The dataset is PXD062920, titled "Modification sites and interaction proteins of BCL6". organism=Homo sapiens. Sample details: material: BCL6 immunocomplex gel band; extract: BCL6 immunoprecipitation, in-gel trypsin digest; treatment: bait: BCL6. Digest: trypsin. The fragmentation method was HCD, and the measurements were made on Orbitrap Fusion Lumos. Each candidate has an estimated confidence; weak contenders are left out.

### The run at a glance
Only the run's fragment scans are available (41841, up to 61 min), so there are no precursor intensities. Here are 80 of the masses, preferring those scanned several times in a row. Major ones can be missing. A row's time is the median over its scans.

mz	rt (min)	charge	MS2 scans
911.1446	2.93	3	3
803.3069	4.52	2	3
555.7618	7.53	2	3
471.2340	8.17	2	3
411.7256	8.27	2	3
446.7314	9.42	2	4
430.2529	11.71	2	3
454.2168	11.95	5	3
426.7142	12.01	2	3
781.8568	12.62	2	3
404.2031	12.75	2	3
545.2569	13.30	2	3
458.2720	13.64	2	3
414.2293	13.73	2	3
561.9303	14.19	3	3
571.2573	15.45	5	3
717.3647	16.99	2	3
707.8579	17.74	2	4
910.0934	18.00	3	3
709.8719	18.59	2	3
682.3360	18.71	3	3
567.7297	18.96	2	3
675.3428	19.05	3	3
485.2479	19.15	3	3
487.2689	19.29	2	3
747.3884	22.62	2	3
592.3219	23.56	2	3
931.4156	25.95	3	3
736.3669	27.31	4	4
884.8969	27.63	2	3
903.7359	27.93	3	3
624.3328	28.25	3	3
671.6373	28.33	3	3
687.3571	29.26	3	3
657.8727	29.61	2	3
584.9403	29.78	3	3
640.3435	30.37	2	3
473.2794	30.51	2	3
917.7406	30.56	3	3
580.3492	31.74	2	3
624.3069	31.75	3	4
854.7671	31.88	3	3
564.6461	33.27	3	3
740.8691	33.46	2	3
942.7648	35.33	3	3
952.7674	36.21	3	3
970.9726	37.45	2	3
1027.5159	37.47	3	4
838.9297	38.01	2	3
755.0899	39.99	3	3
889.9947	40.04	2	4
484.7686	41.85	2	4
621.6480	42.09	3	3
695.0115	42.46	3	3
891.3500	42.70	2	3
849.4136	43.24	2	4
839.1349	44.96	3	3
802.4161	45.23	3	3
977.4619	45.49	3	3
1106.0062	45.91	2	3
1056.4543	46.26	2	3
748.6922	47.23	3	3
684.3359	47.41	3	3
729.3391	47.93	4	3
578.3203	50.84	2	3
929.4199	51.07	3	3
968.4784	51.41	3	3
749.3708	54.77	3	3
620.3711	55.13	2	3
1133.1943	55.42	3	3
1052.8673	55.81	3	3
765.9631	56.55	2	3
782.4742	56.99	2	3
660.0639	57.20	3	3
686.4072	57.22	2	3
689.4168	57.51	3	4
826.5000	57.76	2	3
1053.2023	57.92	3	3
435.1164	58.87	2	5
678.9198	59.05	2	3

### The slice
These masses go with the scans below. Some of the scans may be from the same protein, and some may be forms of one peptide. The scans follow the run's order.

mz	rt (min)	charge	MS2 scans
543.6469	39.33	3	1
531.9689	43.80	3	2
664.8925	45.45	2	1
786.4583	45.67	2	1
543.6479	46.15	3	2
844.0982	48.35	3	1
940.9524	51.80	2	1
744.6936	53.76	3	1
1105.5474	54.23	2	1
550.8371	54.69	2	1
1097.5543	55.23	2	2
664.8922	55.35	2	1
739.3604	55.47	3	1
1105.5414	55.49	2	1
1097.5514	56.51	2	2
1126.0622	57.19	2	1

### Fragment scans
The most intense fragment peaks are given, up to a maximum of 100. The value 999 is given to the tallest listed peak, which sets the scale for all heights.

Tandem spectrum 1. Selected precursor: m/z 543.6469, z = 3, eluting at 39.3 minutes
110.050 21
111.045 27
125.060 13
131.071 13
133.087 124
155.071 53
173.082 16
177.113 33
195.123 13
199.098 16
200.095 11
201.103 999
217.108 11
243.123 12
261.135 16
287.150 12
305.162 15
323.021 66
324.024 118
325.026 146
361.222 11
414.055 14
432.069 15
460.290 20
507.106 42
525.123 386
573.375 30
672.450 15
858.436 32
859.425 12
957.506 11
Top hit: (cam)-SRDILTDVVIVVSR (prob. 15%); alternatively SRDILTD(cam)VVIVVSR (prob. 10%); alternatively SRD(cam)ILTDVVIVVSR (prob. 10%)
The fragments leave the site open.
Protein: B-cell lymphoma 6 protein (BCL6, P41182), if the peptide is right
What each peak is (best match): {"b_7": 858.436, "y_5": 573.375, "y_4": 460.290, "y_6": 672.450, "b_8": 957.506, "y_3": 361.222}

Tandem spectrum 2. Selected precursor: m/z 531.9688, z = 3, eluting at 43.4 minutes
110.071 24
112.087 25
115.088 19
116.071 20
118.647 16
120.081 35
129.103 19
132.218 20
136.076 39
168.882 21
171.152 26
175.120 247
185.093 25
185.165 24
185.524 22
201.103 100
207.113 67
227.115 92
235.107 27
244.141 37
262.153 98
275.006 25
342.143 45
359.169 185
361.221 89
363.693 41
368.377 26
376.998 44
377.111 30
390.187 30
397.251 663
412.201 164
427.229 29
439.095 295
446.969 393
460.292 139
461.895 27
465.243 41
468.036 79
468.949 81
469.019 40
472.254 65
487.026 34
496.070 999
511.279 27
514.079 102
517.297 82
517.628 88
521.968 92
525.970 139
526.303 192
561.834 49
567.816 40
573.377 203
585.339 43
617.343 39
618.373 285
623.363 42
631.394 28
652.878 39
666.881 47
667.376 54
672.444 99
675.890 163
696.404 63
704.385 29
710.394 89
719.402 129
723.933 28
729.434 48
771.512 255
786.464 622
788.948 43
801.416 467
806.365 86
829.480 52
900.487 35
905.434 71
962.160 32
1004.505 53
Top hit: SRDILTDVVIVVSR + a sodium ion in place of a proton (+21.982 Da) (site open) (prob. 90%)
Protein: B-cell lymphoma 6 protein (BCL6, P41182)
What each peak is: {"y_11++": 618.373, "y_7": 771.512, "y_1": 175.120, "y_5": 573.377, "precursor-NH3+++": 526.303, "b_3": 359.169, "b_7++": 412.201, "y_12++": 675.890, "y_4": 460.292, "precursor-H2O+++": 525.970, "y_6": 672.444, "y_2": 262.153, "b_2-NH3": 227.115, "y_3": 361.221, "b_13++": 710.394, "b_7-NH3": 806.365, "b_8-NH3": 905.434, "b_4": 472.254, "y_12-NH3++": 667.376, "b_9-NH3": 1004.505, "y_10++": 561.834, "b_12++": 666.881, "b_3-NH3": 342.143, "b_5": 585.339, "b_10++": 567.816, "b_11++": 617.343, "b_2": 244.141, "R-NH3 immonium": 112.087}

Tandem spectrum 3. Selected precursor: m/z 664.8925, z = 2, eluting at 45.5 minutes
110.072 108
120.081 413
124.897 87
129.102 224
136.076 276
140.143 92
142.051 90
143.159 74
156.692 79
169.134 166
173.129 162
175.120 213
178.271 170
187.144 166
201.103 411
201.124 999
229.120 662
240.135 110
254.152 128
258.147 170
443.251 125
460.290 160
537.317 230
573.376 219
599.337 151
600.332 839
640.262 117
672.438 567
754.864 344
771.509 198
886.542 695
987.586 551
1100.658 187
Compared with scan 2, this peptide measures about 265.11 Da lighter. The peaks in common include that scan's y_1, y_4, y_5, y_6 and y_7.
Top hit: DILTDVVIVVSR (prob. 99%)
Protein: B-cell lymphoma 6 protein (BCL6, P41182)
What each peak is: {"a_2": 201.124, "y_8": 886.542, "b_2": 229.120, "y_6": 672.438, "y_9": 987.586, "y_5": 573.376, "y_1": 175.120, "y_7": 771.509, "y_10": 1100.658, "y_4": 460.290, "b_4": 443.251}

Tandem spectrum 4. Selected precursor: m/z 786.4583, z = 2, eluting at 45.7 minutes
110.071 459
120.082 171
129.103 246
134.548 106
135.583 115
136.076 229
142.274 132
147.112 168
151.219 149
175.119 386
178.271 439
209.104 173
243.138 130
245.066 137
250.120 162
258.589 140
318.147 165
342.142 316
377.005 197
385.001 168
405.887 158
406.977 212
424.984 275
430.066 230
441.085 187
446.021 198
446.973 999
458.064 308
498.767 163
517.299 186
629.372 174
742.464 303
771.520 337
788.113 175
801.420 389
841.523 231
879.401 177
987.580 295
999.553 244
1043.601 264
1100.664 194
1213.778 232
Compared with scan 3, the neutral mass is about 243.13 Da heavier. The peaks in common include scan 3's y_1, y_7, y_9 and y_10.
Top hit: SRDILTDVVIVVSR (prob. 90%)
Protein: B-cell lymphoma 6 protein (BCL6, P41182)
What each peak is: {"b_7": 801.420, "y_1": 175.119, "y_7": 771.520, "b_3-NH3": 342.142, "y_9": 987.580, "b_9": 999.553, "y_10": 1100.664}

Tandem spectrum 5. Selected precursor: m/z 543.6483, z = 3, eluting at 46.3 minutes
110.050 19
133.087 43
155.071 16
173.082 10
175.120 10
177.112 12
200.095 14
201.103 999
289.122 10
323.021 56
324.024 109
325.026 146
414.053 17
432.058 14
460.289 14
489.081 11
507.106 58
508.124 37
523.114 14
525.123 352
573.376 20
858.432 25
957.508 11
Top hit: (cam)-SRDILTDVVIVVSR (prob. 20%); alternatively SRDILTD(cam)VVIVVSR (prob. 10%); alternatively SRD(cam)ILTDVVIVVSR (prob. 5%)
The fragments leave the site open.
Protein: B-cell lymphoma 6 protein (BCL6, P41182), if the peptide is right
What each peak is (best match): {"b_7": 858.432, "y_5": 573.376, "y_4": 460.289, "b_8": 957.508, "y_1": 175.120}

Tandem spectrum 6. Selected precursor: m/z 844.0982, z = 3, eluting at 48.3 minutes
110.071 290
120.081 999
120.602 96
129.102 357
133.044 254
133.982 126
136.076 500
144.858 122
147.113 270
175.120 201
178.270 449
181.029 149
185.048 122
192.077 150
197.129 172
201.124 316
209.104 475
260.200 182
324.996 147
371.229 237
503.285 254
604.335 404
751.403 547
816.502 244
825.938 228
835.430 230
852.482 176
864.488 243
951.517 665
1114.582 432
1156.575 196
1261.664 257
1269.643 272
Top hit: AHKTVLMAC(cam)SGLFYSIFTDQLK (prob. 99%)
Protein: B-cell lymphoma 6 protein (BCL6, P41182)
What each peak is: {"F immonium": 120.081, "y_8": 951.517, "y_6": 751.403, "Y immonium": 136.076, "b_2": 209.104, "y_9": 1114.582, "y_5": 604.335, "y_1-H2O": 129.102, "int(TV)": 201.124, "H immonium": 110.071, "b_12": 1269.643, "y_1": 147.113, "y_10": 1261.664, "y_4": 503.285, "C(cam) immonium": 133.044, "y_7": 864.488, "y_3-NH3": 371.229, "b_11": 1156.575, "y_2": 260.200, "b_8": 852.482}

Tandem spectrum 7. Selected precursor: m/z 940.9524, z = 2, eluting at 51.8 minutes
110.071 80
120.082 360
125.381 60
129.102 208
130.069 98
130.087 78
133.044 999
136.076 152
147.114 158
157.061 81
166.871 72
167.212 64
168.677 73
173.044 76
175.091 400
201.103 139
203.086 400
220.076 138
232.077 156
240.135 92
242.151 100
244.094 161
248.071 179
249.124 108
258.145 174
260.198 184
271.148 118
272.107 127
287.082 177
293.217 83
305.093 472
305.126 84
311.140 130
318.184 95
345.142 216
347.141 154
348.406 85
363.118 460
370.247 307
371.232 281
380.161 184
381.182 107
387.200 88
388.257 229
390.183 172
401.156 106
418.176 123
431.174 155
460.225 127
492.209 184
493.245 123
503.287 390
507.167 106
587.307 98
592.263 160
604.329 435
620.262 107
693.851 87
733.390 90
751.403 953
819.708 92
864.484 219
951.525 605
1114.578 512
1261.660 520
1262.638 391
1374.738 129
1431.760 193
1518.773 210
Relative to scan 6, this peptide measures about 649.38 Da lighter. Shared peaks include that scan's y_2, y_4, y_5, y_6, y_7, y_8, y_9 and y_10. Moved by the same mass: scan 6's b_12 to 620.262 (b_6 here).
Top hit: MAC(cam)SGLFYSIFTDQLK (prob. 99%)
Protein: B-cell lymphoma 6 protein (BCL6, P41182)
What each peak is: {"C(cam) immonium": 133.044, "y_6": 751.403, "y_8": 951.525, "y_10": 1261.660, "y_9": 1114.578, "int(C(cam)SG)": 305.093, "b_3": 363.118, "y_5": 604.329, "b_2": 203.086, "a_2": 175.091, "y_4": 503.287, "F immonium": 120.082, "y_3-H2O": 370.247, "y_3-NH3": 371.232, "y_3": 388.257, "y_7": 864.484, "int(TDQ)": 345.142, "y_13": 1518.773, "y_1-H2O": 129.102, "y_12": 1431.760, "int(FTDQ)": 492.209, "y_2": 260.198, "int(C(cam)S)": 248.071, "int(C(cam)SG-H2O)": 287.082, "int(SGL)": 258.145, "int(DQ)": 244.094, "a_6": 592.263, "y_1": 147.114, "int(AC(cam))": 232.077, "Y immonium": 136.076, "int(C(cam)S-CO)": 220.076, "int(FY)": 311.140, "y_11": 1374.738, "int(C(cam)SGL)": 418.176, "int(FT)": 249.124, "b_6": 620.262, "b_5": 507.167, "int(QL)": 242.151, "y_5-NH3": 587.307, "int(GLF)": 318.184, "int(SGL-H2O)": 240.135, "y_6-H2O": 733.390, "y_1-NH3": 130.087}

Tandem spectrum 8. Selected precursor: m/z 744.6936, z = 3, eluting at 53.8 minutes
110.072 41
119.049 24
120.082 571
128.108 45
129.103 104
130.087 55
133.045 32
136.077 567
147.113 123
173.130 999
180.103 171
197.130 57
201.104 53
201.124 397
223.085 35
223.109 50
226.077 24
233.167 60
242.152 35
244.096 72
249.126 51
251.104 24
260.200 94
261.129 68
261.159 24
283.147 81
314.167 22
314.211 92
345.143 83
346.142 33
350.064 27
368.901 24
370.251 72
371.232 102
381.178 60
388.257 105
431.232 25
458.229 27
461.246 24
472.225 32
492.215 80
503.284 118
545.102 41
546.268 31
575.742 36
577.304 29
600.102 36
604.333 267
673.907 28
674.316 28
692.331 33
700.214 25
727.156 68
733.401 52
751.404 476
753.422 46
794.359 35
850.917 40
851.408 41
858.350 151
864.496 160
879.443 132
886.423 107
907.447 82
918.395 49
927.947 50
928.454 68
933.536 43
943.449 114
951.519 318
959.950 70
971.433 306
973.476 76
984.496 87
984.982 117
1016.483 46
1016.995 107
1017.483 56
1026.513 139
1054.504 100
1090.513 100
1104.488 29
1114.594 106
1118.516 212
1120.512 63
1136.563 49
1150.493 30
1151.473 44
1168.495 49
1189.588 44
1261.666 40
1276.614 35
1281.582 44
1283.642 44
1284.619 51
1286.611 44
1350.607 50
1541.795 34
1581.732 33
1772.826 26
Top hit: no reliable match

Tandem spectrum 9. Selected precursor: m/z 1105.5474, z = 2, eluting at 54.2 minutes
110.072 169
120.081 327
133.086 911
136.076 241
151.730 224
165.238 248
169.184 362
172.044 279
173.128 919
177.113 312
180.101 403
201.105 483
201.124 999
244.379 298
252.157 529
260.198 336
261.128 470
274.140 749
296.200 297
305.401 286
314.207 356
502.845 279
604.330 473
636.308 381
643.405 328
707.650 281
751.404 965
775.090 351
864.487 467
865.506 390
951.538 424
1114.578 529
Relative to scan 6, this peptide measures about 320.19 Da lighter. Recurring here: scan 6's y_2, y_5, y_6, y_7 and y_9.
Top hit: TVLM(ox)AC(cam)SGLFYSIFTDQLK (prob. 90%)
Protein: B-cell lymphoma 6 protein (BCL6, P41182)
What each peak is: {"b_2": 201.124, "y_6": 751.404, "a_2": 173.128, "y_9": 1114.578, "y_5": 604.330, "int(LM(ox))": 261.128, "y_7": 864.487, "b_3": 314.207, "y_2": 260.198, "F immonium": 120.081, "b_3-H2O": 296.200, "Y immonium": 136.076}

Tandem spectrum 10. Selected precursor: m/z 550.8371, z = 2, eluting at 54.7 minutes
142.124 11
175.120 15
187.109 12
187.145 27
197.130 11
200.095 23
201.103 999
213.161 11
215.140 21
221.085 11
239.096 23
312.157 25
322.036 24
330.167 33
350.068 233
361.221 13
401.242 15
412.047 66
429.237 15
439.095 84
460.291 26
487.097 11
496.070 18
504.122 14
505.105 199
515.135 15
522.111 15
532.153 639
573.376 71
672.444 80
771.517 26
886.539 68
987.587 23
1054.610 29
Against scan 3, this peptide measures about 228.11 Da lighter. The peaks in common include scan 3's y_1, y_4, y_5, y_6, y_7, y_8 and y_9. Shifted by that mass: scan 3's b_4 to 215.140 (b_2 here).
Top hit: LTDVVIVVSR (prob. 99%)
Protein: B-cell lymphoma 6 protein (BCL6, P41182)
What each peak is: {"y_6": 672.444, "y_5": 573.376, "y_8": 886.539, "b_3": 330.167, "a_2": 187.145, "y_4": 460.291, "y_7": 771.517, "b_3-H2O": 312.157, "y_9": 987.587, "b_2": 215.140, "b_4": 429.237, "y_1": 175.120, "a_4": 401.242, "y_3": 361.221, "b_2-H2O": 197.130}

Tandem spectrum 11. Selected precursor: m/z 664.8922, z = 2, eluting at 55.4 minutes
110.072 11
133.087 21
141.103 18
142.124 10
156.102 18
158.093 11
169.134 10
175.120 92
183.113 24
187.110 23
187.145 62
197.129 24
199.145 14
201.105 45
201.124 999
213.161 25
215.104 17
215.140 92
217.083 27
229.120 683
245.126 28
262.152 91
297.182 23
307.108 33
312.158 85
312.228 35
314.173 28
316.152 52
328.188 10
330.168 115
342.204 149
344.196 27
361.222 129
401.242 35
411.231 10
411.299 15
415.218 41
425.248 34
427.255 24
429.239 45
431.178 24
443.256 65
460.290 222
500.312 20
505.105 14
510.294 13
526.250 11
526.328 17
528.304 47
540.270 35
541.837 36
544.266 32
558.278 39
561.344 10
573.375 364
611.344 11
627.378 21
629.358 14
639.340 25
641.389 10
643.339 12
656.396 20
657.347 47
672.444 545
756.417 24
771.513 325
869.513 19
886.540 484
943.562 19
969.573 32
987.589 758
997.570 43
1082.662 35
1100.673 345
The same precursor as scan 3, but 10 min later. The peaks in common include scan 3's y_1, y_4, y_5, y_6, y_7, y_8, y_9 and y_10.
Top hit: DILTDVVIVVSR (prob. 99%)
Protein: B-cell lymphoma 6 protein (BCL6, P41182)
What each peak is: {"a_2": 201.124, "y_9": 987.589, "b_2": 229.120, "y_6": 672.444, "y_8": 886.540, "y_5": 573.375, "y_10": 1100.673, "y_7": 771.513, "y_4": 460.290, "b_3": 342.204, "y_3": 361.222, "int(LTD)": 330.168, "int(LT)": 215.140, "y_1": 175.120, "y_2": 262.152, "int(LTD-H2O)": 312.158, "b_4": 443.256, "int(LT-CO)": 187.145, "int(TDV)": 316.152, "b_6": 657.347, "int(LTDV)": 429.239, "int(TDVV)": 415.218, "b_5": 558.278, "y_10-H2O++": 541.837, "int(VVI)": 312.228, "b_5-H2O": 540.270, "y_10-H2O": 1082.662, "y_9-H2O": 969.573, "int(DVV)": 314.173, "y_2-NH3": 245.126, "y_3-NH3": 344.196, "int(TD)": 217.083, "int(VI)": 213.161, "b_6-H2O": 639.340, "int(LT-H2O)": 197.129, "b_7": 756.417, "int(DVVI)": 427.255, "int(VS)": 187.110, "int(DV)": 215.104, "int(VVIV)": 411.299, "int(VV)": 199.145, "a_6": 629.358, "y_1-NH3": 158.093}

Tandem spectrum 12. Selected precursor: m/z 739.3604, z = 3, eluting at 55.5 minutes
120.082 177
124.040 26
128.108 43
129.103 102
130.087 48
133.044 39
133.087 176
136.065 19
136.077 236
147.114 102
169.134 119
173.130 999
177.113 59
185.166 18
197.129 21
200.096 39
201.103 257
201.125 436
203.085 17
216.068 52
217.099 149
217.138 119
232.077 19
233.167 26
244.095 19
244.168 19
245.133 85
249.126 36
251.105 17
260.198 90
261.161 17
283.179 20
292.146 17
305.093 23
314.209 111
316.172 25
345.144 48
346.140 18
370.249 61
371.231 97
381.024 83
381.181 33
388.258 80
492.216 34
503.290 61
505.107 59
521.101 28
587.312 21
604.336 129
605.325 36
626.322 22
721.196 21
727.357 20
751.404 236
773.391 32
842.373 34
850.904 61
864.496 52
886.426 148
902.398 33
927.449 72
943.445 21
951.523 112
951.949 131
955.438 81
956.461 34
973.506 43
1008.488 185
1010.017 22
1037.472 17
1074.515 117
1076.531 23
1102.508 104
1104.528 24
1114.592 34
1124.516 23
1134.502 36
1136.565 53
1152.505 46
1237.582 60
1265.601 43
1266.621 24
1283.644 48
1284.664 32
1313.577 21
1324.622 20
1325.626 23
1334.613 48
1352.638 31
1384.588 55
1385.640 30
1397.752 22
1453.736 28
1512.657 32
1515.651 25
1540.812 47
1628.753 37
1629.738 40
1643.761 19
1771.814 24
Top hit: not identified

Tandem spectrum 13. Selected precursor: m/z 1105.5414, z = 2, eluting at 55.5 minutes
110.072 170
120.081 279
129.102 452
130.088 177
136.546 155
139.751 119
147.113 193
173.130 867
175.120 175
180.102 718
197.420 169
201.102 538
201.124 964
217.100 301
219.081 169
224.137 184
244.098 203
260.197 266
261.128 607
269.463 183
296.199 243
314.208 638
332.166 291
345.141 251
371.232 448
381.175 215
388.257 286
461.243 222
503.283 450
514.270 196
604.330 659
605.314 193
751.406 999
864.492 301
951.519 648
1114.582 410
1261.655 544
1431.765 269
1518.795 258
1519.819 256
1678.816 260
The same precursor as scan 9. Shared peaks include scan 9's b_2, b_3, y_2, y_5, y_6, y_7 and y_9.
Top hit: TVLM(ox)AC(cam)SGLFYSIFTDQLK (prob. 90%)
Protein: B-cell lymphoma 6 protein (BCL6, P41182)
What each peak is: {"y_6": 751.406, "b_2": 201.124, "a_2": 173.130, "y_5": 604.330, "y_8": 951.519, "b_3": 314.208, "int(LM(ox))": 261.128, "y_10": 1261.655, "y_1-H2O": 129.102, "y_4": 503.283, "y_3-NH3": 371.232, "y_9": 1114.582, "y_7": 864.492, "int(LM(ox)A)": 332.166, "y_3": 388.257, "F immonium": 120.081, "y_12": 1431.765, "y_2": 260.197, "y_14": 1678.816, "y_13": 1518.795, "int(TDQ)": 345.141, "b_3-H2O": 296.199, "b_4": 461.243, "b_5-H2O": 514.270, "y_1": 147.113, "y_1-NH3": 130.088, "int(M(ox)A)": 219.081}

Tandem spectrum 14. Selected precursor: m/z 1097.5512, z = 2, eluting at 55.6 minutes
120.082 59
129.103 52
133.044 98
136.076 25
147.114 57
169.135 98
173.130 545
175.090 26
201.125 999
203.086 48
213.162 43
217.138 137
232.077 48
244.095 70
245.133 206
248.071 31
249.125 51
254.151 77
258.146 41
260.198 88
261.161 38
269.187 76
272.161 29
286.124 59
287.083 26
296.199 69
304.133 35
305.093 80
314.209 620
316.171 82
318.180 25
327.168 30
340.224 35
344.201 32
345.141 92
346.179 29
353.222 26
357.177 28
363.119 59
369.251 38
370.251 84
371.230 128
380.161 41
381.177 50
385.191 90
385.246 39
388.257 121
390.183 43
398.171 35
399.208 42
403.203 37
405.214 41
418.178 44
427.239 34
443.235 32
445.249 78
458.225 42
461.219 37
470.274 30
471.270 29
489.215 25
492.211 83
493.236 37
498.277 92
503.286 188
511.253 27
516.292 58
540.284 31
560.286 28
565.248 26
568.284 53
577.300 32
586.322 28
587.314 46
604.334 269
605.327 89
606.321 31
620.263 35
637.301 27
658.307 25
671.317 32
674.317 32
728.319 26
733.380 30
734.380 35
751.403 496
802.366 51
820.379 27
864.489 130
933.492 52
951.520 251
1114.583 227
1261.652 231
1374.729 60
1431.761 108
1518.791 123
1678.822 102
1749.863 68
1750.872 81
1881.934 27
Relative to scan 13, this peptide measures about 15.98 Da lighter. Recurring here: that scan's y_6, y_7, y_8, y_9, y_10, y_12, y_13 and y_14.
Top hit: TVLMAC(cam)SGLFYSIFTDQLK (prob. 99%)
Protein: B-cell lymphoma 6 protein (BCL6, P41182)
What each peak is: {"b_2": 201.125, "b_3": 314.209, "a_2": 173.130, "y_6": 751.403, "y_5": 604.334, "y_8": 951.520, "y_10": 1261.652, "y_9": 1114.583, "int(LM)": 245.133, "y_4": 503.286, "int(LM-CO)": 217.138, "y_7": 864.489, "y_3-NH3": 371.230, "y_13": 1518.791, "y_3": 388.257, "y_12": 1431.761, "y_14": 1678.822, "C(cam) immonium": 133.044, "b_5-H2O": 498.277, "int(TDQ)": 345.141, "y_2": 260.198, "int(FTDQ)": 492.211, "int(LMA)": 316.171, "y_15 isotope": 1750.872, "int(C(cam)SG)": 305.093, "b_4": 445.249, "int(DQ)": 244.095, "b_3-H2O": 296.199, "y_15": 1749.863, "y_11": 1374.729, "int(MAC(cam))": 363.119, "F immonium": 120.082, "b_5": 516.292, "y_1": 147.114, "y_1-H2O": 129.103, "int(FT)": 249.125, "b_8-H2O": 802.366, "int(AC(cam))": 232.077, "int(MA)": 203.086, "int(C(cam)SGL)": 418.178, "int(VL)": 213.162, "int(TDQL)": 458.225, "int(FYS-H2O)": 380.161, "int(SGLF)": 405.214, "int(SGL)": 258.146, "int(LF)": 261.161, "int(FYS)": 398.171, "y_6-NH3": 734.380, "b_4-H2O": 427.239, "int(VLM)": 344.201, "int(C(cam)S)": 248.071, "int(DQL)": 357.177, "y_5-H2O": 586.322, "b_8": 820.379, "int(MA-CO)": 175.090, "int(C(cam)SG-H2O)": 287.083, "b_6-H2O": 658.307, "int(GLF)": 318.180, "Y immonium": 136.076}

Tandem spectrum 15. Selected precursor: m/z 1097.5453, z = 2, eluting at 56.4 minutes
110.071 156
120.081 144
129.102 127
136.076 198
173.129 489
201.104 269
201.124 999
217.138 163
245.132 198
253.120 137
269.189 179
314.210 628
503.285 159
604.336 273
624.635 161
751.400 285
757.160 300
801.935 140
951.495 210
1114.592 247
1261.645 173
Same precursor as scan 14. Recurring here: that scan's b_2, b_3, y_4, y_5, y_6, y_9 and y_10.
Top hit: TVLMAC(cam)SGLFYSIFTDQLK (prob. 90%)
Protein: B-cell lymphoma 6 protein (BCL6, P41182)
What each peak is: {"b_2": 201.124, "b_3": 314.210, "a_2": 173.129, "y_6": 751.400, "y_5": 604.336, "y_9": 1114.592, "int(LM)": 245.132, "Y immonium": 136.076, "y_10": 1261.645, "int(LM-CO)": 217.138, "y_4": 503.285, "F immonium": 120.081, "y_1-H2O": 129.102}

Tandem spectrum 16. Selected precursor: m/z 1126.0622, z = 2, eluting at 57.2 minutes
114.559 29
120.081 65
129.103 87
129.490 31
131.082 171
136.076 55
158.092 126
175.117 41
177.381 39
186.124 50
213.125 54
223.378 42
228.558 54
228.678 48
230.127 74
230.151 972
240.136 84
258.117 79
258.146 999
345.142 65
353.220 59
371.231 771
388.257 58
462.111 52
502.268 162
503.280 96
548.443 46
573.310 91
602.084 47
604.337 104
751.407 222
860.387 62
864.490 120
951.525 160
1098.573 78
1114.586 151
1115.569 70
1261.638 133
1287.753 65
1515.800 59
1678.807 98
Compared with scan 14, the neutral mass is about 57.02 Da heavier. Recurring here: scan 14's y_4, y_5, y_6, y_7, y_8, y_9, y_10 and y_14. Moved by the same mass: scan 14's b_2 to 258.146, b_3 to 371.231, b_4 to 502.268, b_5 to 573.310.
Top hit: (cam)-TVLMAC(cam)SGLFYSIFTDQLK (prob. 75%)
Protein: B-cell lymphoma 6 protein (BCL6, P41182), if the peptide is right
What each peak is: {"b_2": 258.146, "a_2": 230.151, "b_3": 371.231, "y_6": 751.407, "a_1": 131.082, "b_4": 502.268, "y_8": 951.525, "y_9": 1114.586, "y_10": 1261.638, "y_7": 864.490, "y_5": 604.337, "y_14": 1678.807, "y_4": 503.280, "b_5": 573.310, "y_1-H2O": 129.103, "b_2-H2O": 240.136, "int(TDQ)": 345.142, "F immonium": 120.081, "b_3-H2O": 353.220, "y_3": 388.257, "Y immonium": 136.076}

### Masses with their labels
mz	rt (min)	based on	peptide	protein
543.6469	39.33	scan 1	(cam)-SRDILTDVVIVVSR (only a guess)	BCL6, if the peptide is right
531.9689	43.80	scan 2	SRDILTDVVIVVSR with a sodium ion in place of a proton (+21.982 Da) (unlocalised)	BCL6
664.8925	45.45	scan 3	DILTDVVIVVSR	BCL6
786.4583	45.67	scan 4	SRDILTDVVIVVSR	BCL6
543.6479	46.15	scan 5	(cam)-SRDILTDVVIVVSR (only a guess)	BCL6, if the peptide is right
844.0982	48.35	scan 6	AHKTVLMAC(cam)SGLFYSIFTDQLK	BCL6
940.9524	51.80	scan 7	MAC(cam)SGLFYSIFTDQLK	BCL6
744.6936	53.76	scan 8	unlabelled	-
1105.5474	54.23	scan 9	TVLM(ox)AC(cam)SGLFYSIFTDQLK	BCL6
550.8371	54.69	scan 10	LTDVVIVVSR	BCL6
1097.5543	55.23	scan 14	TVLMAC(cam)SGLFYSIFTDQLK	BCL6
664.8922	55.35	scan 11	DILTDVVIVVSR	BCL6
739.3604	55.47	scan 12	unlabelled	-
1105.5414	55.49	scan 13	TVLM(ox)AC(cam)SGLFYSIFTDQLK	BCL6
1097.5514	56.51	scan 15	TVLMAC(cam)SGLFYSIFTDQLK	BCL6
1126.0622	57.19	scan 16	(cam)-TVLMAC(cam)SGLFYSIFTDQLK (uncertain)	BCL6, if the peptide is right

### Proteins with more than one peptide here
- Scans 2, 3, 4, 6, 7, 9, 10, 11, 13, 14 and 15: 6 peptides of B-cell lymphoma 6 protein (BCL6, P41182). These scans cover residues 27-40 and 45-66 of its 706 residues. Scans 1, 5 and 16 may belong here too.